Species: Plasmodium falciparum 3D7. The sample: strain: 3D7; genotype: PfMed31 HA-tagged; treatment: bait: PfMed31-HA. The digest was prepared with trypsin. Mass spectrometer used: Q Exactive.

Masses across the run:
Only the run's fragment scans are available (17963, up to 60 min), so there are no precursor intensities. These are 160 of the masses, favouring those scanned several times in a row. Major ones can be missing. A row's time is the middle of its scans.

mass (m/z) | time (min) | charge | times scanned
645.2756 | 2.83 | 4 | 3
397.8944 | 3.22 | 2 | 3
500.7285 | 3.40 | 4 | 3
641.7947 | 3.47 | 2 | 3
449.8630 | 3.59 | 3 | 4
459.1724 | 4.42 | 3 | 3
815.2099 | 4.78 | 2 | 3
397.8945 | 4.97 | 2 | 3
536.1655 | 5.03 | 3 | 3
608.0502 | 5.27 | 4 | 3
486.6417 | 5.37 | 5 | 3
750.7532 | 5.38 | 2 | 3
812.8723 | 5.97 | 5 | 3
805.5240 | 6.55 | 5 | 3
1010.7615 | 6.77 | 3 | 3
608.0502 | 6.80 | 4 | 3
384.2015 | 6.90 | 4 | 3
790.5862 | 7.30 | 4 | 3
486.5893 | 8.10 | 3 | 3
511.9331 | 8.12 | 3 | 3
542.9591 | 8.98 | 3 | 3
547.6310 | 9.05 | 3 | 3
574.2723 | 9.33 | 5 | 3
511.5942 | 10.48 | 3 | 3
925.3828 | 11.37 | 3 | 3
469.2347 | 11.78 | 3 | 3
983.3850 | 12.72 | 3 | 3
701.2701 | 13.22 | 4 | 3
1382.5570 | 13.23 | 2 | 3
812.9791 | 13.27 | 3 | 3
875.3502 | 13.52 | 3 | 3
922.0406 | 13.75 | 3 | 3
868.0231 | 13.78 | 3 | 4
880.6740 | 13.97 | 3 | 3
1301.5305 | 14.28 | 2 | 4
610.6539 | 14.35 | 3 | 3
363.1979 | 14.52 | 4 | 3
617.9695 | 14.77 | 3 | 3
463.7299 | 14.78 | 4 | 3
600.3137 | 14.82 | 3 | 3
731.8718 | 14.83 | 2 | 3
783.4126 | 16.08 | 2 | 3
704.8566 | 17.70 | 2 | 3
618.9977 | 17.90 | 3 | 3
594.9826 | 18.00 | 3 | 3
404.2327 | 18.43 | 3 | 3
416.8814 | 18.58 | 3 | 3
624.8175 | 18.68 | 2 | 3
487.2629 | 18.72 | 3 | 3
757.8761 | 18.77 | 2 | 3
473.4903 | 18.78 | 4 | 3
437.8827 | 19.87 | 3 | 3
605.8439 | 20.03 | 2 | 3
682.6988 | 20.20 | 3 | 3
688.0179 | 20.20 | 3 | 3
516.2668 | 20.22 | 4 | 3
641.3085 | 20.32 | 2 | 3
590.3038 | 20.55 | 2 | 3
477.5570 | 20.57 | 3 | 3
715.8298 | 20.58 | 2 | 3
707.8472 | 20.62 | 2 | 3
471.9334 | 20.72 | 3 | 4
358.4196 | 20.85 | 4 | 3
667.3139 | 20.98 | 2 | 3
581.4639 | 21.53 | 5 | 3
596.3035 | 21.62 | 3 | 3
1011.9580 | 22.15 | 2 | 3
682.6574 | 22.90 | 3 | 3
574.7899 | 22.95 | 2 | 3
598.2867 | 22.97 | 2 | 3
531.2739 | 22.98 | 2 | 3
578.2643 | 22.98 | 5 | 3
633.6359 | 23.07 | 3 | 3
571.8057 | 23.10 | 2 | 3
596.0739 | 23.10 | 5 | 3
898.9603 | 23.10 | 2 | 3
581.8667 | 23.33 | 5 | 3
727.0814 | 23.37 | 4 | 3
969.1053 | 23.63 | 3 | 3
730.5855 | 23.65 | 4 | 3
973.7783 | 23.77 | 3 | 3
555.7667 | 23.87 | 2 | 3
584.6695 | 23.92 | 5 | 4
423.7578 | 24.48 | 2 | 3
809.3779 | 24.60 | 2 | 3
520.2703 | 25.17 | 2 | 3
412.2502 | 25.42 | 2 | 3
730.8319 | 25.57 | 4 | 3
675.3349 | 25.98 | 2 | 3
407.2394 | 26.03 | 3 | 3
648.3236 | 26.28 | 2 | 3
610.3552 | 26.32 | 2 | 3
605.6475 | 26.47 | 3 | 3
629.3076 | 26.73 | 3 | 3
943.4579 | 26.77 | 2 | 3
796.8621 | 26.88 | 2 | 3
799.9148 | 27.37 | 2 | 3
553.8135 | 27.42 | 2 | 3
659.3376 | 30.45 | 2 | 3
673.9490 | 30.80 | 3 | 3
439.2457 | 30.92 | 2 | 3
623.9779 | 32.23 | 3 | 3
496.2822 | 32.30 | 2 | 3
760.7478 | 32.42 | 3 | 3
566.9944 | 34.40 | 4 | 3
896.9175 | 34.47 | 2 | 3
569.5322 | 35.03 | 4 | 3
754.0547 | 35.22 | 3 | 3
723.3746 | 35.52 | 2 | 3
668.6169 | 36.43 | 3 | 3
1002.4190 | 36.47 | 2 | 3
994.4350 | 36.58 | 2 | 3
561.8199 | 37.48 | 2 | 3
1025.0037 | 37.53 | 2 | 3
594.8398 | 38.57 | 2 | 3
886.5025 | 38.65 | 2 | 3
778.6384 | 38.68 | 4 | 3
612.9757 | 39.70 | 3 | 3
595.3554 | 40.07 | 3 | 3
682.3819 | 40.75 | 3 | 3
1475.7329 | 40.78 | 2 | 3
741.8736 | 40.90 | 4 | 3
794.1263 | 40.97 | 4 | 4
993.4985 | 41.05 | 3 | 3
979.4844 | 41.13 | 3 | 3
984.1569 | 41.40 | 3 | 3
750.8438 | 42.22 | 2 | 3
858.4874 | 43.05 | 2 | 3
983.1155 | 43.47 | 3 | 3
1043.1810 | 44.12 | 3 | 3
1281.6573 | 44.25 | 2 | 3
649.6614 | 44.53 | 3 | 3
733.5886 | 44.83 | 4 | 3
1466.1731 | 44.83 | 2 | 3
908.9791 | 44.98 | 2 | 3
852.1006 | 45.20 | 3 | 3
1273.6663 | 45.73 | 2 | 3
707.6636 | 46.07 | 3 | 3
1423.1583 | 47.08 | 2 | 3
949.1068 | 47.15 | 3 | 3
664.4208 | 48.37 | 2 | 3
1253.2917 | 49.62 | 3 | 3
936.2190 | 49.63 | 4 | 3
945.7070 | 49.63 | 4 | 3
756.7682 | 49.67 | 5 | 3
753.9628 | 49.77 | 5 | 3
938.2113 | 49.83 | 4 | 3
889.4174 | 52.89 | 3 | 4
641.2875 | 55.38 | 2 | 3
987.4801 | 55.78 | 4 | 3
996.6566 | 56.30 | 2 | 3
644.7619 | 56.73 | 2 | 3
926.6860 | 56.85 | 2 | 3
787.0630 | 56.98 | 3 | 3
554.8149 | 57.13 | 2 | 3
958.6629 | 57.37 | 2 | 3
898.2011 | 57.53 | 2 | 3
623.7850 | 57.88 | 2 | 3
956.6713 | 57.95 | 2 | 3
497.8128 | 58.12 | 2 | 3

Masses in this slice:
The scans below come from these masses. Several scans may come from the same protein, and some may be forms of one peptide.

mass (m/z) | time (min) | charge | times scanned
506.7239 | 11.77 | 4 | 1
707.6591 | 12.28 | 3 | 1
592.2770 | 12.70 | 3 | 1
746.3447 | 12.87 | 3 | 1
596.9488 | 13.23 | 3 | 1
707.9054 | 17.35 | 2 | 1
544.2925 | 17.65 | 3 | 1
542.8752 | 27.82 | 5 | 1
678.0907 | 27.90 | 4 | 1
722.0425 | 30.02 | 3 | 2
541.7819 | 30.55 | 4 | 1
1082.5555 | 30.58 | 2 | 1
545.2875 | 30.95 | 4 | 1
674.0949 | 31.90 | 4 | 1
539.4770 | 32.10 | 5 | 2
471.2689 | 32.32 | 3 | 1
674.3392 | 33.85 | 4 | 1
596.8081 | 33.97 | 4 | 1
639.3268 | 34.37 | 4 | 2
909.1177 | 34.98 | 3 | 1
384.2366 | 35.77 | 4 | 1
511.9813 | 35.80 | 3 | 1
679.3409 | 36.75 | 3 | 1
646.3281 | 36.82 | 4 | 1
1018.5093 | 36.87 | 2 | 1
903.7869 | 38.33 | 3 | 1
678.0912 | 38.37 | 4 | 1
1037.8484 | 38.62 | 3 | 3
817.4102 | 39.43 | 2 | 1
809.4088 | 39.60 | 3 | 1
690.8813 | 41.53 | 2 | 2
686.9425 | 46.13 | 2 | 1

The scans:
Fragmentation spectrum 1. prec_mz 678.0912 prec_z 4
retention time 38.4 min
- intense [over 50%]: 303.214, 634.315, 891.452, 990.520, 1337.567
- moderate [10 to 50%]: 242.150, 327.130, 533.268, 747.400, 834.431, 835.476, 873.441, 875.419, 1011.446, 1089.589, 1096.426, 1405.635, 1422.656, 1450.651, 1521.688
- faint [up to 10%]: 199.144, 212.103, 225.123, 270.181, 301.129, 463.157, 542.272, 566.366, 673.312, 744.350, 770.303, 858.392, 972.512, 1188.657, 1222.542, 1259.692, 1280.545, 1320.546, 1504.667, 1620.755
Candidate sequences:
* LQYHMANH[+15.9949]PNDIAVVVGSITDDKR: 75%
* LQYHM[+15.9949]ANHPNDIAVVVGSITDDKR: 25%
The site of the modification is ambiguous.
Ions assigned for the leading candidate: 199.144 (int. VV), 212.103 (int. PN), 225.123 (b2-NH3), 242.150 (b2), 270.181 (int. AVV), 301.129 (int. YH), 303.214 (y2), 327.130 (int. PND), 533.268 (y4), 542.272 (b4), 634.315 (y5), 673.312 (b5), 744.350 (b6), 747.400 (y6), 834.431 (y7), 858.392 (b7), 873.441 (y8-H2O), 891.452 (y8), 972.512 (y9-H2O), 990.520 (y9), 1011.446 (b8), 1089.589 (y10), 1188.657 (y11), 1222.542 (b10), 1259.692 (y12), 1320.546 (b11-NH3), 1337.567 (b11), 1422.656 (a12), 1450.651 (b12), 1504.667 (b13-NH3), 1521.688 (b13), 1620.755 (b14)

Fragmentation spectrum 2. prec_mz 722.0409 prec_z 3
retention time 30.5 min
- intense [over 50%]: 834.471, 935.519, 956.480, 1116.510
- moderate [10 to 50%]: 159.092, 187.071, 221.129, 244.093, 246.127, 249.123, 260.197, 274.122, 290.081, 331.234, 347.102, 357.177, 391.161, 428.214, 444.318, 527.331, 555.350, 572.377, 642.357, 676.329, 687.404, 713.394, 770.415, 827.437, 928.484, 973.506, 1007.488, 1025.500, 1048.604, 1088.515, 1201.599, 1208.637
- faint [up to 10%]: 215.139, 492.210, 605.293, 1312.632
Candidate sequences:
* KRIEDAGGEC[+57.0215]LTFDQLALK: 99%
Ions assigned: 187.071 (int. DA), 215.139 (int. LT), 221.129 (int. TF-CO), 244.093 (int. DQ), 246.127 (int. C[+57.0215]L-CO), 249.123 (int. TF), 260.197 (y2), 274.122 (int. C[+57.0215]L), 290.081 (int. EC[+57.0215]), 331.234 (y3), 347.102 (int. GEC[+57.0215]), 357.177 (int. DQL), 391.161 (int. FDQ), 428.214 (int. DQLA), 444.318 (y4), 492.210 (int. TFDQ), 527.331 (b4), 555.350 (y5-NH3), 572.377 (y5), 642.357 (b5), 687.404 (y6), 713.394 (b6), 770.415 (b7), 827.437 (b8), 834.471 (y7), 928.484 (a9), 935.519 (y8), 956.480 (b9), 1048.604 (y9), 1088.515 (a10), 1116.510 (b10), 1208.637 (y10), 1312.632 (b12-H2O)

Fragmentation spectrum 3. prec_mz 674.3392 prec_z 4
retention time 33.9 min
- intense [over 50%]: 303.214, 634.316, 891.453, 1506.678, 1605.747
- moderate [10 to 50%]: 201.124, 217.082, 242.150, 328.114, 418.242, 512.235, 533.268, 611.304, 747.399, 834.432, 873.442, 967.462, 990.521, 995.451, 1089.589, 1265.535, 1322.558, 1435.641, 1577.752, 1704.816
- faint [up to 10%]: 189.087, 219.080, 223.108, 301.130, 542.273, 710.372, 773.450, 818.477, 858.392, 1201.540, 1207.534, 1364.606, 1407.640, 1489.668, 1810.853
Candidate sequences:
* LQYHMANHPN[+0.9840]DIAVVVGSITDDKR: 95%
Ions assigned: 189.087 (int. TD-CO), 201.124 (int. SI), 217.082 (int. TD), 242.150 (b2), 301.130 (int. YH), 303.214 (y2), 328.114 (int. PN[+0.9840]D), 418.242 (y3), 512.235 (int. PN[+0.9840]DIA), 533.268 (y4), 542.273 (b4), 611.304 (int. PN[+0.9840]DIAV), 634.316 (y5), 747.399 (y6), 834.432 (y7), 858.392 (b7), 873.442 (y8-H2O), 891.453 (y8), 967.462 (a8), 990.521 (y9), 995.451 (b8), 1089.589 (y10), 1207.534 (b10), 1322.558 (b11), 1407.640 (a12), 1435.641 (b12), 1506.678 (b13), 1577.752 (a14), 1605.747 (b14), 1704.816 (b15)

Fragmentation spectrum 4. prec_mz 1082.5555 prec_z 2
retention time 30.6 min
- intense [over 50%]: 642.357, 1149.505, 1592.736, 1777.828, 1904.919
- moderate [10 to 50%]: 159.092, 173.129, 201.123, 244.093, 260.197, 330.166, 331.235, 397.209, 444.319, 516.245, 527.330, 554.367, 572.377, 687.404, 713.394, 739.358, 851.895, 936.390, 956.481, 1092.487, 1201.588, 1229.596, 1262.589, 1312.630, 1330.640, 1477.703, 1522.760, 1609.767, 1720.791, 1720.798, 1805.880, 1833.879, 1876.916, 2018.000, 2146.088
Same neutral mass as scan 2, in a different charge state and at about the same time. Shared peaks include that scan's b5, b6, b9, y2, y3, y4, y5 and y6.
Candidate sequences:
* KRIEDAGGEC[+57.0215]LTFDQLALK: 99%
Ions assigned: 244.093 (int. DQ), 260.197 (y2), 331.235 (y3), 444.319 (y4), 527.330 (b4), 572.377 (y5), 642.357 (b5), 687.404 (y6), 713.394 (b6), 739.358 (b13²⁺), 851.895 (b15-H2O²⁺), 956.481 (b9), 1229.596 (b11), 1312.630 (b12-H2O), 1330.640 (b12), 1477.703 (b13), 1522.760 (y14), 1592.736 (b14), 1720.798 (b15), 1805.880 (a16), 1833.879 (b16), 1876.916 (a17), 1904.919 (b17), 2018.000 (b18)

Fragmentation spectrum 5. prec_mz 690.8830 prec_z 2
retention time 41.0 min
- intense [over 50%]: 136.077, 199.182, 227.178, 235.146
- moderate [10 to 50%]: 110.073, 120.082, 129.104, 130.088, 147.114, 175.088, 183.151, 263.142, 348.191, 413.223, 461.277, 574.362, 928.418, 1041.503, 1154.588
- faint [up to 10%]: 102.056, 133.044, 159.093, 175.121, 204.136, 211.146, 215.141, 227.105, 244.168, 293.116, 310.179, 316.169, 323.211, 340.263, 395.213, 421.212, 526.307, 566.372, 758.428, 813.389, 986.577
Candidate sequences:
* ILLLDC[+57.0215]TLEYK: 90%
Ions assigned: 102.056 (imm. E), 129.104 (y1-H2O), 130.088 (y1-NH3), 133.044 (imm. C(cam)), 136.077 (imm. Y), 147.114 (y1), 199.182 (a2), 215.141 (int. TL), 227.178 (b2), 293.116 (int. EY), 310.179 (y2), 340.263 (b3), 421.212 (y3-H2O), 813.389 (y6), 928.418 (y7), 1041.503 (y8), 1154.588 (y9)

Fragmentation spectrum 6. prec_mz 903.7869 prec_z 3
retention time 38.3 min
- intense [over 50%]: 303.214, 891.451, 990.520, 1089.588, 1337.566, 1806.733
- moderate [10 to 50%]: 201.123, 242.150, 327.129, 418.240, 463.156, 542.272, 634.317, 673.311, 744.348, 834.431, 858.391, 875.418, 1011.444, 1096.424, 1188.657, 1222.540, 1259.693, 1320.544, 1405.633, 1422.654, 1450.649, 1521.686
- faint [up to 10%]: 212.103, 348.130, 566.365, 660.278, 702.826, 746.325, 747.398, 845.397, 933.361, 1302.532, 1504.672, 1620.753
Compared with scan 3, the neutral mass is about 15.01 Da heavier. The peaks in common include scan 3's y2, y3, y5, y6, y7, y8, y9 and y10. Moved by the same mass: that scan's b10 to 1222.540, b11 to 1337.566, b12 to 1450.649, b13 to 1521.686, b14 to 1620.753.
Candidate sequences:
* LQYHMANH[+15.9949]PNDIAVVVGSITDDKR: 80%
* LQYHM[+15.9949]ANHPNDIAVVVGSITDDKR: 15%
The site of the modification is ambiguous.
Ions assigned for the leading candidate: 201.123 (int. SI), 212.103 (int. PN), 242.150 (b2), 303.214 (y2), 327.129 (int. PND), 418.240 (y3), 542.272 (b4), 634.317 (y5), 660.278 (b11-H2O²⁺), 673.311 (b5), 744.348 (b6), 747.398 (y6), 834.431 (y7), 858.391 (b7), 891.451 (y8), 990.520 (y9), 1011.444 (b8), 1089.588 (y10), 1188.657 (y11), 1222.540 (b10), 1259.693 (y12), 1320.544 (b11-NH3), 1337.566 (b11), 1422.654 (a12), 1450.649 (b12), 1504.672 (b13-NH3), 1521.686 (b13), 1620.753 (b14)

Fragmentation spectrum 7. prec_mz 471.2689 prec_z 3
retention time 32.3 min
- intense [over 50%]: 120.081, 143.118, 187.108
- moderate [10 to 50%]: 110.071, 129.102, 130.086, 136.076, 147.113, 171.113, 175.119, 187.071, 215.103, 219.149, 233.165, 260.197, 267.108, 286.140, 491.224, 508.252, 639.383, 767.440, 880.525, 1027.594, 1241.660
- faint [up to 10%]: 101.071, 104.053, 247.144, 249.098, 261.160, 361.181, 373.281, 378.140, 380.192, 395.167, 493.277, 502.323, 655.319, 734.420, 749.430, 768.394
Candidate sequences:
* VADVFLQHELLK: 99%
Ions assigned: 101.071 (imm. Q), 110.071 (imm. H), 120.081 (imm. F), 129.102 (y1-H2O), 130.086 (y1-NH3), 143.118 (a2), 147.113 (y1), 171.113 (b2), 187.071 (int. AD), 187.108 (int. DV-CO), 215.103 (int. DV), 219.149 (int. VF-CO), 233.165 (int. FL-CO), 247.144 (int. VF), 249.098 (int. HE-H2O), 260.197 (y2), 261.160 (int. FL), 267.108 (int. HE), 286.140 (b3), 373.281 (y3), 380.192 (int. HEL), 395.167 (int. QHE), 493.277 (int. HELL), 502.323 (y4), 508.252 (int. LQHE), 639.383 (y5), 749.430 (y6-H2O), 767.440 (y6), 880.525 (y7), 1027.594 (y8)

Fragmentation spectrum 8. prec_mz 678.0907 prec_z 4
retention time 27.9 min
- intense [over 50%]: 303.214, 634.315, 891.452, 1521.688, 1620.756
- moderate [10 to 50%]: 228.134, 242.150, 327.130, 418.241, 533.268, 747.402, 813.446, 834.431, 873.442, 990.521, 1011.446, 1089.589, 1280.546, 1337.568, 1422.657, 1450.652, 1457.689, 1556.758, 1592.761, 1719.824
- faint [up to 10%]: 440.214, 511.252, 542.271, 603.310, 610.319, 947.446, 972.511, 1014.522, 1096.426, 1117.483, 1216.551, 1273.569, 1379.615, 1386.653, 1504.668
Compared with scan 3, this peptide measures about 15.01 Da heavier. The peaks in common include scan 3's y3, y4, y5, y6, y7, y8, y9 and y10. Moved by the same mass: scan 3's b11 to 1337.568, b12 to 1450.652, b13 to 1521.688, b14 to 1620.756, b15 to 1719.824.
Candidate sequences:
* LQYHM[+15.9949]ANHPNDIAVVVGSITDDKR: 98%
Ions assigned: 242.150 (b2), 303.214 (y2), 327.130 (int. PND), 418.241 (y3), 440.214 (int. PNDI), 511.252 (int. PNDIA), 533.268 (y4), 542.271 (b4), 610.319 (int. PNDIAV), 634.315 (y5), 747.402 (y6), 834.431 (y7), 873.442 (y8-H2O), 891.452 (y8), 947.446 (b8-CH4SO), 972.511 (y9-H2O), 990.521 (y9), 1011.446 (b8), 1089.589 (y10), 1273.569 (b11-CH4SO), 1337.568 (b11), 1386.653 (b12-CH4SO), 1422.657 (a12), 1450.652 (b12), 1457.689 (b13-CH4SO), 1504.668 (b13-NH3), 1521.688 (b13), 1556.758 (b14-CH4SO), 1592.761 (a14), 1620.756 (b14), 1719.824 (b15)

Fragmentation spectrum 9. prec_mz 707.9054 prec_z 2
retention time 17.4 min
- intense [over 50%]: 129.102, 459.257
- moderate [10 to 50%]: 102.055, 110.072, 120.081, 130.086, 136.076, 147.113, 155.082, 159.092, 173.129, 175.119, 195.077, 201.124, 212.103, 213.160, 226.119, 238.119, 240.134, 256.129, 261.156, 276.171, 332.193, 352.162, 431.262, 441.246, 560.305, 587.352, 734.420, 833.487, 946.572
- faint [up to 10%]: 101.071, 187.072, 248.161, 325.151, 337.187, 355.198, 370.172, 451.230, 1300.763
Candidate sequences:
* NPGTVLVFKPNTK: 99%
Ions assigned: 120.081 (imm. F), 129.102 (y1-H2O), 130.086 (y1-NH3), 147.113 (y1), 155.082 (int. PG), 173.129 (int. TV-CO), 195.077 (b2-NH3), 201.124 (int. TV), 212.103 (b2), 213.160 (int. VL), 238.119 (int. PGT-H2O), 248.161 (y2), 256.129 (int. PGT), 276.171 (int. FK), 352.162 (b4-H2O), 355.198 (int. PGTV), 370.172 (b4), 441.246 (y4-H2O), 451.230 (b5-H2O), 459.257 (y4), 587.352 (y5), 734.420 (y6), 833.487 (y7), 946.572 (y8), 1300.763 (y12)

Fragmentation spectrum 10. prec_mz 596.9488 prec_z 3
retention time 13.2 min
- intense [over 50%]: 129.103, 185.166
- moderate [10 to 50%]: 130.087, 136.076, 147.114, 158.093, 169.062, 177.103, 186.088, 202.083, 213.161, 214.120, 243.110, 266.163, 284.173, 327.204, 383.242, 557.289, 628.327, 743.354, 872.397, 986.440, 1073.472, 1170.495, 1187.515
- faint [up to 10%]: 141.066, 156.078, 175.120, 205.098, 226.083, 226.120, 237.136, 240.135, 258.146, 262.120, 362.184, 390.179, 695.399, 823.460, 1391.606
Candidate sequences:
* IVNAGFNSNEDAC[+71.0371]VHK: 90%
Ions assigned: 129.103 (y1-H2O), 130.087 (y1-NH3), 147.114 (y1), 158.093 (int. NA-CO), 177.103 (int. GF-CO), 185.166 (a2), 186.088 (int. NA), 202.083 (int. NS), 205.098 (int. GF), 213.161 (b2), 214.120 (int. VN), 237.136 (int. VH), 243.110 (int. NAG), 262.120 (int. FN), 266.163 (y2-H2O), 284.173 (y2), 327.204 (b3), 383.242 (y3), 390.179 (int. NAGF), 557.289 (y4), 628.327 (y5), 743.354 (y6), 872.397 (y7), 986.440 (y8), 1073.472 (y9), 1170.495 (y10-NH3), 1187.515 (y10), 1391.606 (y12)

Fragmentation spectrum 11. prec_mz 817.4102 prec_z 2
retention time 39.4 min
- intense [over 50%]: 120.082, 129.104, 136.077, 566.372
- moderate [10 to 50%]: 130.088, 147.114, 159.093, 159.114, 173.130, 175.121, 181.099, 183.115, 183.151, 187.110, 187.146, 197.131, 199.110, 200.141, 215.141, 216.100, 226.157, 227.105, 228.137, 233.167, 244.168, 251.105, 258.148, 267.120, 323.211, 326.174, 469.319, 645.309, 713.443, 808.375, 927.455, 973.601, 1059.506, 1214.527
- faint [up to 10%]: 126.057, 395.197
Candidate sequences:
* LTNFVFLSC[+57.0215]NYQK: 90%
Ions assigned: 120.082 (imm. F), 129.104 (y1-H2O), 130.088 (y1-NH3), 136.077 (imm. Y), 147.114 (y1), 187.146 (a2), 197.131 (b2-H2O), 215.141 (b2), 258.148 (y2-NH3), 1059.506 (y8)

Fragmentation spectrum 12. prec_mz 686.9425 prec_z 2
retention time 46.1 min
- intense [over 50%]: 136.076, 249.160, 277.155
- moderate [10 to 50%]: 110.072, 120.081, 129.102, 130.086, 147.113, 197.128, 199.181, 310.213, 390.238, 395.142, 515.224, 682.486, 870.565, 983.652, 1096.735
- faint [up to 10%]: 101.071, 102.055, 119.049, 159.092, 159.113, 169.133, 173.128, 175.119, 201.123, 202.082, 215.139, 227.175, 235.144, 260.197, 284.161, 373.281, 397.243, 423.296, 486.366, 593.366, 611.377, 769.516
Candidate sequences:
* LYLLTSPVILLK: 99%
Ions assigned: 129.102 (y1-H2O), 130.086 (y1-NH3), 136.076 (imm. Y), 147.113 (y1), 169.133 (int. PV-CO), 197.128 (int. PV), 199.181 (int. LL-CO), 215.139 (int. LT), 227.175 (int. LL), 249.160 (a2), 260.197 (y2), 277.155 (b2), 284.161 (int. SPV), 310.213 (int. PVI), 373.281 (y3), 390.238 (b3), 397.243 (int. SPVI), 423.296 (int. PVIL), 486.366 (y4), 682.486 (y6), 769.516 (y7), 870.565 (y8), 983.652 (y9), 1096.735 (y10)

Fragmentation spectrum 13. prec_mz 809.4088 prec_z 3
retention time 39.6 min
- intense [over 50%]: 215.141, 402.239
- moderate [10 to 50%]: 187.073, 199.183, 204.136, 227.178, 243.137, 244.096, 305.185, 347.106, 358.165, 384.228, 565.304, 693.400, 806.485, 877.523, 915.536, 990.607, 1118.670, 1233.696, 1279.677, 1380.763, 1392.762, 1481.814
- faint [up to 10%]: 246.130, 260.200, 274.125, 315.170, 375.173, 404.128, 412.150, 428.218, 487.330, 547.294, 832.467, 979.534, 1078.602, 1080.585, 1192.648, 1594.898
Candidate sequences:
* IEDAGGEC[+57.0215]LTFDQLALKYPTGK: 90%
Ions assigned: 187.073 (int. DA), 204.136 (y2), 215.141 (a2), 243.137 (b2), 244.096 (int. DQ), 246.130 (int. C[+57.0215]L-CO), 274.125 (int. C[+57.0215]L), 305.185 (y3), 347.106 (int. GEC[+57.0215]), 358.165 (b3), 375.173 (int. C[+57.0215]LT), 384.228 (y4-H2O), 402.239 (y4), 404.128 (int. GGEC[+57.0215]), 428.218 (int. DQLA), 547.294 (y5-H2O), 565.304 (y5), 693.400 (y6), 806.485 (y7), 877.523 (y8), 990.607 (y9), 1118.670 (y10), 1233.696 (y11), 1380.763 (y12), 1481.814 (y13), 1594.898 (y14)

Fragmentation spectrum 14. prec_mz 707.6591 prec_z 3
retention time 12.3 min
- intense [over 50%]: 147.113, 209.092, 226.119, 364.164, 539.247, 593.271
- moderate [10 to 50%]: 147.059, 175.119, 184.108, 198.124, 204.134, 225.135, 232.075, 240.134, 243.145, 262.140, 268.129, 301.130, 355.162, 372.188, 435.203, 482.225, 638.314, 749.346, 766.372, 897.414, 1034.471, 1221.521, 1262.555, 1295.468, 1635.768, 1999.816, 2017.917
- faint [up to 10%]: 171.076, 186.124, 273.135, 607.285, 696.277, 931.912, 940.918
Candidate sequences:
* NKEDSTALNNHMQVGGYDK: 99%
Ions assigned: 147.113 (y1), 225.135 (b2-H2O), 226.119 (b2-NH3), 243.145 (b2), 262.140 (y2), 355.162 (b3-NH3), 372.188 (b3), 482.225 (y4), 539.247 (y5), 638.314 (y6), 749.346 (y7-NH3), 766.372 (y7), 897.414 (y8), 1034.471 (y9), 1262.555 (y11)

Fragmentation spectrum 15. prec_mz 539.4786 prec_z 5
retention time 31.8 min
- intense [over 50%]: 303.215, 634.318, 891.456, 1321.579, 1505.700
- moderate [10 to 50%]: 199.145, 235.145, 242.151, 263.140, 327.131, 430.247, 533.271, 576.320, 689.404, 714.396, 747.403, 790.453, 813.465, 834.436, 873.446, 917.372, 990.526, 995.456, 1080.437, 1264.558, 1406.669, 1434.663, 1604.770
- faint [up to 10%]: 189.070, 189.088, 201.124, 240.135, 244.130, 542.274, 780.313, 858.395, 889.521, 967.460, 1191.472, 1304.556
Against scan 3, this peptide measures about 0.97 Da lighter. Shared peaks include that scan's b8, y2, y4, y5, y6, y7, y8 and y9. Shifted by that mass: scan 3's b11 to 1321.579, b12 to 1434.663, b13 to 1505.700, b14 to 1604.770.
Candidate sequences:
* LQYHMANHPNDIAVVVGSITDDKR: 90%
Ions assigned: 199.145 (int. VV), 201.124 (int. SI), 242.151 (b2), 244.130 (int. DK), 303.215 (y2), 327.131 (int. PND), 533.271 (y4), 542.274 (b4), 634.318 (y5), 747.403 (y6), 834.436 (y7), 858.395 (b7), 873.446 (y8-H2O), 891.456 (y8), 967.460 (a8), 990.526 (y9), 995.456 (b8), 1304.556 (b11-NH3), 1321.579 (b11), 1406.669 (a12), 1434.663 (b12), 1505.700 (b13), 1604.770 (b14)

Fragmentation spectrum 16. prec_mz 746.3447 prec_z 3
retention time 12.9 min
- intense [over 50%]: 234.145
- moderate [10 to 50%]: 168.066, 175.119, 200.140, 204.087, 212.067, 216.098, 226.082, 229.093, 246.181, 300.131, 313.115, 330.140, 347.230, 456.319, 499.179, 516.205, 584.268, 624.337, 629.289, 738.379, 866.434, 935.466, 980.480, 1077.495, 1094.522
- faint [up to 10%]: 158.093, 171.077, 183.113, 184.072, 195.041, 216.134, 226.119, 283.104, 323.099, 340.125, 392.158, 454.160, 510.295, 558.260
Candidate sequences:
* ADTNNINNASQNNQNNYISK: 99%
Ions assigned: 216.098 (int. TN), 216.134 (y2-H2O), 229.093 (int. NN), 234.145 (y2), 300.131 (int. NNA), 330.140 (int. TNN), 347.230 (y3), 392.158 (int. NNY), 499.179 (b5-NH3), 510.295 (y4), 516.205 (b5), 624.337 (y5), 629.289 (b6), 738.379 (y6), 866.434 (y7), 980.480 (y8), 1077.495 (y9-NH3), 1094.522 (y9)

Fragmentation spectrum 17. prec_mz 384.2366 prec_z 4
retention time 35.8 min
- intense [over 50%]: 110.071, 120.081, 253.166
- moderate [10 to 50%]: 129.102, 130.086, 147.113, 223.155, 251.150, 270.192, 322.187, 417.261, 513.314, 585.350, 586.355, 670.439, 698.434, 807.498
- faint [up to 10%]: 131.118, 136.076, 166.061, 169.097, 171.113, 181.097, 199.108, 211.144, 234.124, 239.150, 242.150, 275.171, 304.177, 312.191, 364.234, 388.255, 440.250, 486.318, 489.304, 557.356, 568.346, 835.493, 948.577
Candidate sequences:
* LRFPALHLPTLQK: 99%
Ions assigned: 110.071 (imm. H), 120.081 (imm. F), 129.102 (y1-H2O), 130.086 (y1-NH3), 147.113 (y1), 169.097 (int. PA), 171.113 (int. PT-CO), 181.097 (int. PT-H2O), 199.108 (int. PT), 211.144 (int. LP), 223.155 (int. LH-CO), 242.150 (int. LQ), 251.150 (int. LH), 253.166 (b2-NH3), 270.192 (b2), 275.171 (y2), 304.177 (int. RF), 312.191 (int. LPT), 322.187 (int. ALH), 364.234 (int. LHL), 388.255 (y3), 417.261 (b3), 440.250 (int. PTLQ), 489.304 (y4), 557.356 (a5), 568.346 (y5-H2O), 585.350 (b5), 586.355 (y5), 670.439 (a6), 698.434 (b6), 807.498 (a7), 835.493 (b7), 948.577 (b8)

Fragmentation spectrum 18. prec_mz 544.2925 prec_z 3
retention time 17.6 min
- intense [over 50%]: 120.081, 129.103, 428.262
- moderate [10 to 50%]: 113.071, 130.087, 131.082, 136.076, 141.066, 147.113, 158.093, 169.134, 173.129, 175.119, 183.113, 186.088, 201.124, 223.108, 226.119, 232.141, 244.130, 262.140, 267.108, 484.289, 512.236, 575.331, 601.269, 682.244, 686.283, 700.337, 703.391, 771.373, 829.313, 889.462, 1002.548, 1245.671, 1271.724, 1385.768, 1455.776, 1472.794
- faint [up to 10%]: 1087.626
Candidate sequences:
* NASLDKIDEELQKK: 90%
Ions assigned: 129.103 (y1-H2O), 130.087 (y1-NH3), 147.113 (y1), 158.093 (a2), 186.088 (b2), 889.462 (y7), 1002.548 (y8), 1245.671 (y10)

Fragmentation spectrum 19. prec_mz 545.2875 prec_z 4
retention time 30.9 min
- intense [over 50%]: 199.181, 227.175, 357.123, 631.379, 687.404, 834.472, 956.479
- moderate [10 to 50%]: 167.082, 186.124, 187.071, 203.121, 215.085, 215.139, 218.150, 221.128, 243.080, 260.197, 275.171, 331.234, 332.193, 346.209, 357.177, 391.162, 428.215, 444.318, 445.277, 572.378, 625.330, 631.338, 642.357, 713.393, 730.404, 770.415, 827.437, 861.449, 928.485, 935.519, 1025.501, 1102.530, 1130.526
Relative to scan 2, the neutral mass is about 14.02 Da heavier. The peaks in common include that scan's b9, y2, y3, y4, y5, y6, y7 and y8. Shifted by that mass: that scan's b10 to 1130.526.
Candidate sequences:
* KRIEDAGGEC[+71.0371]LTFDQLALK: 90%
Ions assigned: 260.197 (y2), 331.234 (y3), 357.177 (int. DQL), 391.162 (int. FDQ), 428.215 (int. DQLA), 444.318 (y4), 572.378 (y5), 625.330 (b5-NH3), 642.357 (b5), 687.404 (y6), 713.393 (b6), 770.415 (b7), 827.437 (b8), 834.472 (y7), 928.485 (a9), 935.519 (y8), 956.479 (b9), 1102.530 (a10), 1130.526 (b10)

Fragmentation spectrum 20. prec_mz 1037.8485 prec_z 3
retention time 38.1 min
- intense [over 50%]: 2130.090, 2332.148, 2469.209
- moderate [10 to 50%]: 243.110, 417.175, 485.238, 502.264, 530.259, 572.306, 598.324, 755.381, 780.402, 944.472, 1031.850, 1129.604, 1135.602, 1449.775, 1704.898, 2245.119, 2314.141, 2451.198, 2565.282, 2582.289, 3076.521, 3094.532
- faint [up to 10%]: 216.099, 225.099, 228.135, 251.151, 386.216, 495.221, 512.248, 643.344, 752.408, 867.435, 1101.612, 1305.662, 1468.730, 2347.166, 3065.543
Candidate sequences: none found

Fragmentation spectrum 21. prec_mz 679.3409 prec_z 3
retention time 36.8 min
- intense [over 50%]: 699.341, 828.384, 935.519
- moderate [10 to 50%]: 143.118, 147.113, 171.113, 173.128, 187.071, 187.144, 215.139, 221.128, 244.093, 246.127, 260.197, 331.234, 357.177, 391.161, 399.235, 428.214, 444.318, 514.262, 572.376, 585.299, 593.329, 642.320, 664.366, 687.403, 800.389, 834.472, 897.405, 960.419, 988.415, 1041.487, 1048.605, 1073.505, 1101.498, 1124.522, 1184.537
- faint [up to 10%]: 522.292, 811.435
Relative to scan 4, the neutral mass is about 128.10 Da lighter. Recurring here: that scan's y2, y3, y4, y5 and y6. Moved by the same mass: that scan's b4 to 399.235 (b3 here), b5 to 514.262 (b4 here), b6 to 585.299 (b5 here), b9 to 828.384 (b8 here), b11 to 1101.498 (b10 here).
Candidate sequences:
* RIEDAGGEC[+57.0215]LTFDQLALK: 99%
Ions assigned: 147.113 (y1), 187.071 (int. DA), 187.144 (int. LT-CO), 215.139 (int. LT), 244.093 (int. DQ), 260.197 (y2), 331.234 (y3), 357.177 (int. DQL), 391.161 (int. FDQ), 399.235 (b3), 428.214 (int. DQLA), 444.318 (y4), 514.262 (b4), 572.376 (y5), 585.299 (b5), 642.320 (b6), 687.403 (y6), 699.341 (b7), 800.389 (a8), 828.384 (b8), 834.472 (y7), 935.519 (y8), 960.419 (a9), 988.415 (b9), 1048.605 (y9), 1073.505 (a10), 1101.498 (b10), 1184.537 (b11-H2O)

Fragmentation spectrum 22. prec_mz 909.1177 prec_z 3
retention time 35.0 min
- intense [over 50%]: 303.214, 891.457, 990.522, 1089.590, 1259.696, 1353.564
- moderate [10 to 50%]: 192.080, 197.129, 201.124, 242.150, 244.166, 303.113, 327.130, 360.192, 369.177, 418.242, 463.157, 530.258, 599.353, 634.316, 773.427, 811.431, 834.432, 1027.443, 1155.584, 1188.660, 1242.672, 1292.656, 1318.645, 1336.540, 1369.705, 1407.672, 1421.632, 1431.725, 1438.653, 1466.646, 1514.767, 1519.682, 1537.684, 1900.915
Candidate sequences:
* LQYHM[+15.9949]ANH[+15.9949]PNDIAVVVGSITDDKR: 35%
* LQYH[+15.9949]M[+15.9949]ANHPNDIAVVVGSITDDKR: 35%
* LQYH[+15.9949]MANH[+15.9949]PNDIAVVVGSITDDKR: 5%
* another sequence or form: 25%
The site of the modification is ambiguous.
Ions assigned for the leading candidate: 201.124 (int. SI), 242.150 (b2), 303.214 (y2), 327.130 (int. PND), 418.242 (y3), 634.316 (y5), 834.432 (y7), 891.457 (y8), 990.522 (y9), 1027.443 (b8), 1089.590 (y10), 1188.660 (y11), 1242.672 (y12-NH3), 1259.696 (y12), 1336.540 (b11-NH3), 1353.564 (b11), 1438.653 (a12), 1466.646 (b12), 1519.682 (b13-H2O), 1537.684 (b13)

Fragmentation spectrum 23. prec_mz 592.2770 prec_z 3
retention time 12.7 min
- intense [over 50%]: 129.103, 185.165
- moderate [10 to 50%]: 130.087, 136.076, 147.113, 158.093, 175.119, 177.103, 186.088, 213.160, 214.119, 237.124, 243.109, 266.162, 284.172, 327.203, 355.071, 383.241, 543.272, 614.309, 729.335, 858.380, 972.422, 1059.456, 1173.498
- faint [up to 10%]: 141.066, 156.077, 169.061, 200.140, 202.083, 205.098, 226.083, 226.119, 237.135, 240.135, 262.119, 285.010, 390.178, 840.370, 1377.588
Against scan 10, the neutral mass is about 14.02 Da lighter. Recurring here: that scan's b2, b3, y1, y2 and y3. Moved by the same mass: scan 10's y4 to 543.272, y5 to 614.309, y6 to 729.335, y7 to 858.380, y8 to 972.422.
Candidate sequences:
* IVNAGFNSNEDAC[+57.0215]VHK: 99%
Ions assigned: 129.103 (y1-H2O), 130.087 (y1-NH3), 147.113 (y1), 158.093 (int. NA-CO), 177.103 (int. GF-CO), 185.165 (a2), 186.088 (int. NA), 202.083 (int. NS), 205.098 (int. GF), 213.160 (b2), 214.119 (int. VN), 237.135 (int. VH), 243.109 (int. NAG), 262.119 (int. FN), 266.162 (y2-H2O), 284.172 (y2), 327.203 (b3), 383.241 (y3), 390.178 (int. NAGF), 543.272 (y4), 614.309 (y5), 729.335 (y6), 840.370 (y7-H2O), 858.380 (y7), 972.422 (y8), 1059.456 (y9), 1173.498 (y10), 1377.588 (y12)

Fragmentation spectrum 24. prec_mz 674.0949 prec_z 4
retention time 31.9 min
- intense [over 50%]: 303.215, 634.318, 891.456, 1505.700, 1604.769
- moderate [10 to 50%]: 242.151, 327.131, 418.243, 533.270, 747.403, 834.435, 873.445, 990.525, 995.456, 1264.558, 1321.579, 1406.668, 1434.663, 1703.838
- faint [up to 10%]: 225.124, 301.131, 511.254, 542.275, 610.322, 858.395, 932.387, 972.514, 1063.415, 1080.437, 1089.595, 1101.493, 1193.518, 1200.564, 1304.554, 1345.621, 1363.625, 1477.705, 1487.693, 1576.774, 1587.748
The same neutral mass as scan 15, at another charge and at about the same time. Recurring here: scan 15's b14, y2, y4, y5, y6, y7, y8 and y9.
Candidate sequences:
* LQYHMANHPNDIAVVVGSITDDKR: 99%
Ions assigned: 225.124 (b2-NH3), 242.151 (b2), 301.131 (int. YH), 303.215 (y2), 327.131 (int. PND), 418.243 (y3), 511.254 (int. PNDIA), 533.270 (y4), 542.275 (b4), 610.322 (int. PNDIAV), 634.318 (y5), 747.403 (y6), 834.435 (y7), 858.395 (b7), 873.445 (y8-H2O), 891.456 (y8), 972.514 (y9-H2O), 990.525 (y9), 995.456 (b8), 1089.595 (y10), 1304.554 (b11-NH3), 1321.579 (b11), 1406.668 (a12), 1434.663 (b12), 1477.705 (a13), 1487.693 (b13-H2O), 1505.700 (b13), 1576.774 (a14), 1587.748 (b14-NH3), 1604.769 (b14), 1703.838 (b15)

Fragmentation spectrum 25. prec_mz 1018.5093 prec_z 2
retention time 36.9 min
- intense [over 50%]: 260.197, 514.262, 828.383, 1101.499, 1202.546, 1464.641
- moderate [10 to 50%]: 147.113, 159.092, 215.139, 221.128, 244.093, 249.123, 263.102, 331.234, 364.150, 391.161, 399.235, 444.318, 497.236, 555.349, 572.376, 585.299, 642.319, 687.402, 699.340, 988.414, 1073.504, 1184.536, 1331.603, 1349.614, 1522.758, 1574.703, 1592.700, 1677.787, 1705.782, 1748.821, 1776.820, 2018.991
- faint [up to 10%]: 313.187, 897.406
The same neutral mass as scan 21, in a different charge state and at about the same time. Recurring here: that scan's b9, b10, y1, y2, y3, y4, y5 and y6.
Candidate sequences:
* RIEDAGGEC[+57.0215]LTFDQLALK: 99%
Ions assigned: 147.113 (y1), 215.139 (int. LT), 221.128 (int. TF-CO), 244.093 (int. DQ), 249.123 (int. TF), 260.197 (y2), 263.102 (int. FD), 313.187 (int. QLA), 331.234 (y3), 364.150 (int. TFD), 391.161 (int. FDQ), 399.235 (b3), 444.318 (y4), 497.236 (b4-NH3), 514.262 (b4), 555.349 (y5-NH3), 572.376 (y5), 585.299 (b5), 642.319 (b6), 687.402 (y6), 699.340 (b7), 828.383 (b8), 988.414 (b9), 1073.504 (a10), 1101.499 (b10), 1184.536 (b11-H2O), 1202.546 (b11), 1331.603 (b12-H2O), 1349.614 (b12), 1464.641 (b13), 1522.758 (y14), 1574.703 (b14-H2O), 1592.700 (b14), 1677.787 (a15), 1705.782 (b15), 1748.821 (y16-H2O), 1776.820 (b16)

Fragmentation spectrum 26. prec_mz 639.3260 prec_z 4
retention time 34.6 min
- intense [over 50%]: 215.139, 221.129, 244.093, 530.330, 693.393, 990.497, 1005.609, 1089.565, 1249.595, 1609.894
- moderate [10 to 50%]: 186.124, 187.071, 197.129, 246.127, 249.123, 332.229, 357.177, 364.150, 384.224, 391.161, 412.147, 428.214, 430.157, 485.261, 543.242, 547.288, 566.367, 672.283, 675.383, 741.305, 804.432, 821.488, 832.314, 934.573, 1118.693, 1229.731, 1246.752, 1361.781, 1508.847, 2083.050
Compared with scan 13, this peptide measures about 128.07 Da heavier. Moved by the same mass: that scan's y6 to 821.488 (y7 here), y7 to 934.573 (y8 here), y8 to 1005.609 (y9 here), y9 to 1118.693 (y10 here), y10 to 1246.752 (y11 here).
Candidate sequences:
* IEDAGGEC[+57.0215]LTFDQLALKYPTGKK: 99%
Ions assigned: 186.124 (int. GK), 187.071 (int. DA), 215.139 (a2), 221.129 (int. TF-CO), 244.093 (int. DQ), 249.123 (int. TF), 332.229 (y3), 357.177 (int. DQL), 364.150 (int. TFD), 384.224 (int. PTGK), 391.161 (int. FDQ), 428.214 (int. DQLA), 530.330 (y5), 543.242 (b6), 672.283 (b7), 675.383 (y6-H2O), 693.393 (y6), 821.488 (y7), 832.314 (b8), 934.573 (y8), 1005.609 (y9), 1118.693 (y10), 1229.731 (y11-NH3), 1246.752 (y11), 1361.781 (y12), 1508.847 (y13), 1609.894 (y14)

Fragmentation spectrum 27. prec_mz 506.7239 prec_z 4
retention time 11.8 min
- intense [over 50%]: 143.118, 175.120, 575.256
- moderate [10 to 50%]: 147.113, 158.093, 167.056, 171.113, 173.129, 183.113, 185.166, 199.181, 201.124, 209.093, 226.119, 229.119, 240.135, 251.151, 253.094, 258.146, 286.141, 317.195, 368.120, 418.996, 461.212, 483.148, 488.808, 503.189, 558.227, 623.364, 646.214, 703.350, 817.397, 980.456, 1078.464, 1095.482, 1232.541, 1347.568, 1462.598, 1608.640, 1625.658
Candidate sequences:
* IDGIYDDHDYNKNNGDR: 99%
Ions assigned: 143.118 (int. GI-CO), 158.093 (y1-NH3), 171.113 (int. GI), 175.120 (y1), 201.124 (a2), 229.119 (b2), 253.094 (int. DH), 258.146 (a3), 286.141 (b3), 368.120 (int. DDH), 461.212 (y4), 483.148 (int. DDHD), 558.227 (y5-NH3), 575.256 (y5), 703.350 (y6), 817.397 (y7), 980.456 (y8), 1078.464 (y9-NH3), 1095.482 (y9), 1232.541 (y10), 1347.568 (y11), 1462.598 (y12), 1608.640 (y13-NH3), 1625.658 (y13)

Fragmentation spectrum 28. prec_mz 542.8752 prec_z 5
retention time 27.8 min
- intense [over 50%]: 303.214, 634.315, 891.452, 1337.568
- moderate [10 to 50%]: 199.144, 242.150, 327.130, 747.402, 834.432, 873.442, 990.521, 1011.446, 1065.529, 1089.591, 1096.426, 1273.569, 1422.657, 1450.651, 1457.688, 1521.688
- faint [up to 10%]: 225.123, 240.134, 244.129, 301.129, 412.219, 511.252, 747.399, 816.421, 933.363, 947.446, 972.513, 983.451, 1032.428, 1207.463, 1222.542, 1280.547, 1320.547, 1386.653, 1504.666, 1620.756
Candidate sequences:
* LQYHM[+15.9949]ANHPNDIAVVVGSITDDKR selected as M+1: 60%
* LQYHMANH[+15.9949]PNDIAVVVGSITDDKR selected as M+1: 20%
* LQYH[+15.9949]MANHPNDIAVVVGSITDDKR selected as M+1: 20%
The site of the modification is ambiguous.
Ions assigned for the leading candidate: 199.144 (int. VV), 225.123 (b2-NH3), 242.150 (b2), 244.129 (int. DK), 301.129 (int. YH), 303.214 (y2), 327.130 (int. PND), 511.252 (int. PNDIA), 634.315 (y5), 747.399 (y6), 816.421 (y7-H2O), 834.432 (y7), 873.442 (y8-H2O), 891.452 (y8), 947.446 (b8-CH4SO), 972.513 (y9-H2O), 983.451 (a8), 990.521 (y9), 1011.446 (b8), 1089.591 (y10), 1222.542 (b10), 1273.569 (b11-CH4SO), 1320.547 (b11-NH3), 1337.568 (b11), 1386.653 (b12-CH4SO), 1422.657 (a12), 1450.651 (b12), 1457.688 (b13-CH4SO), 1504.666 (b13-NH3), 1521.688 (b13), 1620.756 (b14)

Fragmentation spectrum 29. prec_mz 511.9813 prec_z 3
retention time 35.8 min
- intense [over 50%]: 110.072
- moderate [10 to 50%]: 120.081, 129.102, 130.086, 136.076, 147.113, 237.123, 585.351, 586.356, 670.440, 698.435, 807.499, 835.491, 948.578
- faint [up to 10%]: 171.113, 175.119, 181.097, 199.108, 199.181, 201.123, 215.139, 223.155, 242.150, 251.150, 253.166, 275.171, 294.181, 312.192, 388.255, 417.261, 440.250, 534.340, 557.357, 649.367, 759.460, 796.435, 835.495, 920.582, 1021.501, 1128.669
The same neutral mass as scan 17, in a different charge state and at about the same time. Shared peaks include scan 17's b5, b6, b7, b8, y1, y2, y3 and y5.
Candidate sequences:
* LRFPALHLPTLQK: 99%
Ions assigned: 110.072 (imm. H), 120.081 (imm. F), 129.102 (y1-H2O), 130.086 (y1-NH3), 147.113 (y1), 171.113 (int. PT-CO), 181.097 (int. PT-H2O), 199.108 (int. PT), 215.139 (int. TL), 223.155 (int. LH-CO), 242.150 (int. LQ), 251.150 (int. LH), 253.166 (b2-NH3), 275.171 (y2), 294.181 (int. LPT-H2O), 312.192 (int. LPT), 388.255 (y3), 417.261 (b3), 440.250 (int. PTLQ), 557.357 (a5), 585.351 (b5), 586.356 (y5), 670.440 (a6), 698.435 (b6), 807.499 (a7), 835.495 (b7), 920.582 (a8), 948.578 (b8), 1128.669 (b10-H2O)

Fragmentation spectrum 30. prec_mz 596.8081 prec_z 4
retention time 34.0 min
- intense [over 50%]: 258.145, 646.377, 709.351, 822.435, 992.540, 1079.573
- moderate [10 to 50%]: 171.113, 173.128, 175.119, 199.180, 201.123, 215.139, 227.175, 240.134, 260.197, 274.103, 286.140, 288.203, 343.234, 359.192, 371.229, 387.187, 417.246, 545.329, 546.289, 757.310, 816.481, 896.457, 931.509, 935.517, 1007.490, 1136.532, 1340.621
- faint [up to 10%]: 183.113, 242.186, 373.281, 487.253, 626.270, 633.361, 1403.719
Candidate sequences:
* IKHEQEGGQEFGIDGITGDIIK: 90%
Ions assigned: 242.186 (b2), 260.197 (y2), 274.103 (int. TGD), 286.140 (int. GID), 371.229 (y7-H2O²⁺), 373.281 (y3), 387.187 (int. DGIT), 545.329 (y5), 646.377 (y6), 816.481 (y8), 931.509 (y9), 1007.490 (b9), 1136.532 (b10), 1340.621 (b12)

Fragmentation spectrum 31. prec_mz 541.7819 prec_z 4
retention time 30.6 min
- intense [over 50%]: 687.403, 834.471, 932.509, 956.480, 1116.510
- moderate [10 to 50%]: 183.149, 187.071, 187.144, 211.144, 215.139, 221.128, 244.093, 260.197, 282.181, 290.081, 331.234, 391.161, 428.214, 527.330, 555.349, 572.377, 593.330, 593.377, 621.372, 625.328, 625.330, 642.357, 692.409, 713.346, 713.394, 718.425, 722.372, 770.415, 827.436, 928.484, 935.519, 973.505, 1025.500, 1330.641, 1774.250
The same neutral mass as scan 4, in a different charge state and at about the same time. The peaks in common include scan 4's b5, b6, b9, b12, y2, y3, y5 and y6.
Candidate sequences:
* KRIEDAGGEC[+57.0215]LTFDQLALK: 99%
Ions assigned: 187.071 (int. DA), 187.144 (int. LT-CO), 215.139 (int. LT), 244.093 (int. DQ), 260.197 (y2), 290.081 (int. EC[+57.0215]), 331.234 (y3), 391.161 (int. FDQ), 428.214 (int. DQLA), 527.330 (b4), 555.349 (y5-NH3), 572.377 (y5), 625.330 (b5-NH3), 642.357 (b5), 687.403 (y6), 713.394 (b6), 770.415 (b7), 827.436 (b8), 834.471 (y7), 928.484 (a9), 935.519 (y8), 956.480 (b9), 1116.510 (b10), 1330.641 (b12)

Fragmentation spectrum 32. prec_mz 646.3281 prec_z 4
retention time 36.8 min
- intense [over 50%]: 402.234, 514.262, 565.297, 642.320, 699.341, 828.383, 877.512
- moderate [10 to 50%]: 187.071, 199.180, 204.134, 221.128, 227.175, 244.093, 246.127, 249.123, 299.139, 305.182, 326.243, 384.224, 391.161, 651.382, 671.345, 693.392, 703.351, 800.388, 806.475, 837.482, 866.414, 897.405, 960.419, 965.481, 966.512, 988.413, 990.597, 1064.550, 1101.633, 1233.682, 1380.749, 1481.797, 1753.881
Relative to scan 13, the neutral mass is about 156.08 Da heavier. The peaks in common include that scan's y5, y6, y7, y8, y9, y11, y12 and y13.
Candidate sequences:
* RIEDAGGEC[+57.0215]LTFDQLALKYPTGK: 99%
Ions assigned: 187.071 (int. DA), 204.134 (y2), 244.093 (int. DQ), 249.123 (b4-NH3²⁺), 305.182 (y3), 384.224 (y4-H2O), 391.161 (int. FDQ), 402.234 (y4), 514.262 (b4), 565.297 (y5), 642.320 (b6), 671.345 (a7), 693.392 (y6), 699.341 (b7), 800.388 (a8), 806.475 (y7), 828.383 (b8), 877.512 (y8), 960.419 (a9), 988.413 (b9), 990.597 (y9), 1101.633 (y10-NH3), 1233.682 (y11), 1380.749 (y12), 1481.797 (y13)

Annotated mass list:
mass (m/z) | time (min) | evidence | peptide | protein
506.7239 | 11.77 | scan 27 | IDGIYDDHDYNKNNGDR | Alkaline phosphatase, putative (Q8I328)
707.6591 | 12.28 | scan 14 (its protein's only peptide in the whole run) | NKEDSTALNNHMQVGGYDK | Trailer hitch homolog, putative (Q8IK89) (rests on one peptide)
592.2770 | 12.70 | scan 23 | IVNAGFNSNEDAC[+57.0215]VHK | PIP5K
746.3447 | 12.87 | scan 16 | ADTNNINNASQNNQNNYISK | Uncharacterized protein (A0A143ZYL5)
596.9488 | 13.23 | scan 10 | IVNAGFNSNEDAC[+71.0371]VHK | PIP5K
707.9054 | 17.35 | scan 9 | NPGTVLVFKPNTK | T-complex protein 1 subunit gamma (Q8I5C4)
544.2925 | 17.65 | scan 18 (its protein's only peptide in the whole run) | NASLDKIDEELQKK | Early transcribed membrane protein 5 (A0A5K1K7X4) (rests on one peptide)
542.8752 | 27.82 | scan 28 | LQYHM[+15.9949]ANHPNDIAVVVGSITDDKR selected as M+1 (site uncertain) | 60S ribosomal protein L18-2, putative (C0H5G3)
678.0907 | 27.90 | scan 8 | LQYHM[+15.9949]ANHPNDIAVVVGSITDDKR | 60S ribosomal protein L18-2, putative (C0H5G3)
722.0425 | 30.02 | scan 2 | KRIEDAGGEC[+57.0215]LTFDQLALK | 60S ribosomal protein L18-2, putative (C0H5G3)
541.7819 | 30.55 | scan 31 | KRIEDAGGEC[+57.0215]LTFDQLALK | 60S ribosomal protein L18-2, putative (C0H5G3)
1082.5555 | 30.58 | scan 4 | KRIEDAGGEC[+57.0215]LTFDQLALK | 60S ribosomal protein L18-2, putative (C0H5G3)
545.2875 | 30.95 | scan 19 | KRIEDAGGEC[+71.0371]LTFDQLALK | 60S ribosomal protein L18-2, putative (C0H5G3)
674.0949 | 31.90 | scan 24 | LQYHMANHPNDIAVVVGSITDDKR | 60S ribosomal protein L18-2, putative (C0H5G3)
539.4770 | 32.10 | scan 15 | LQYHMANHPNDIAVVVGSITDDKR | 60S ribosomal protein L18-2, putative (C0H5G3)
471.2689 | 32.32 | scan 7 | VADVFLQHELLK | PIP5K
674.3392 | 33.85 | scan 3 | LQYHMANHPN[+0.9840]DIAVVVGSITDDKR | 60S ribosomal protein L18-2, putative (C0H5G3)
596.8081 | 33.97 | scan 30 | IKHEQEGGQEFGIDGITGDIIK | T-complex protein 1 subunit gamma (Q8I5C4)
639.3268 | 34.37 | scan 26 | IEDAGGEC[+57.0215]LTFDQLALKYPTGKK | 60S ribosomal protein L18-2, putative (C0H5G3)
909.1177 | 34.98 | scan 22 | LQYHM[+15.9949]ANH[+15.9949]PNDIAVVVGSITDDKR (only a guess) | 60S ribosomal protein L18-2, putative (C0H5G3), if the peptide is right
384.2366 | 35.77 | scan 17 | LRFPALHLPTLQK | 60S ribosomal protein L18a (Q8IDS6)
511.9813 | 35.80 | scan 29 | LRFPALHLPTLQK | 60S ribosomal protein L18a (Q8IDS6)
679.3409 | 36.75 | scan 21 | RIEDAGGEC[+57.0215]LTFDQLALK | 60S ribosomal protein L18-2, putative (C0H5G3)
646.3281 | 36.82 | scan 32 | RIEDAGGEC[+57.0215]LTFDQLALKYPTGK | 60S ribosomal protein L18-2, putative (C0H5G3)
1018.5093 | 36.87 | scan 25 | RIEDAGGEC[+57.0215]LTFDQLALK | 60S ribosomal protein L18-2, putative (C0H5G3)
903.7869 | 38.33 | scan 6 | LQYHMANH[+15.9949]PNDIAVVVGSITDDKR (site uncertain) | 60S ribosomal protein L18-2, putative (C0H5G3)
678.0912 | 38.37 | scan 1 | LQYHMANH[+15.9949]PNDIAVVVGSITDDKR (site uncertain) | 60S ribosomal protein L18-2, putative (C0H5G3)
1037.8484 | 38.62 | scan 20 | no label | -
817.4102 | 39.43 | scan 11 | LTNFVFLSC[+57.0215]NYQK | Alkaline phosphatase, putative (Q8I328)
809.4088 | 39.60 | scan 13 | IEDAGGEC[+57.0215]LTFDQLALKYPTGK | 60S ribosomal protein L18-2, putative (C0H5G3)
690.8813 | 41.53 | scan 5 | ILLLDC[+57.0215]TLEYK | T-complex protein 1 subunit gamma (Q8I5C4)
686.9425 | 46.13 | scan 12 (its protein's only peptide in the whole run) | LYLLTSPVILLK | Dephospho-CoA kinase, putative (Q8IL34) (rests on one peptide)

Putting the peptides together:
- Scans 1, 2, 3, 4, 6, 8, 13, 15, 19, 21, 24, 25, 26, 28, 31 and 32: 6 peptides of 60S ribosomal protein L18-2, putative (PF3D7_1341300, C0H5G3). These scans cover residues 67-90 and 110-134 of its 187 residues. Scan 22 may belong here too.
- Scans 5, 9 and 30: 3 peptides of T-complex protein 1 subunit gamma (PF3D7_1229500, Q8I5C4). These scans cover residues 4-16, 240-250 and 470-491 of its 542 residues.
- Scans 7, 10 and 23: 2 peptides of Phosphatidylinositol 4-phosphate 5-kinase (PIP5K, Q8I239). These scans cover residues 110-125 and 360-371 of its 1710 residues.
- Scans 11 and 27: 2 peptides of Alkaline phosphatase, putative (PF3D7_0912400, Q8I328). These scans cover residues 30-42 and 100-116 of its 446 residues.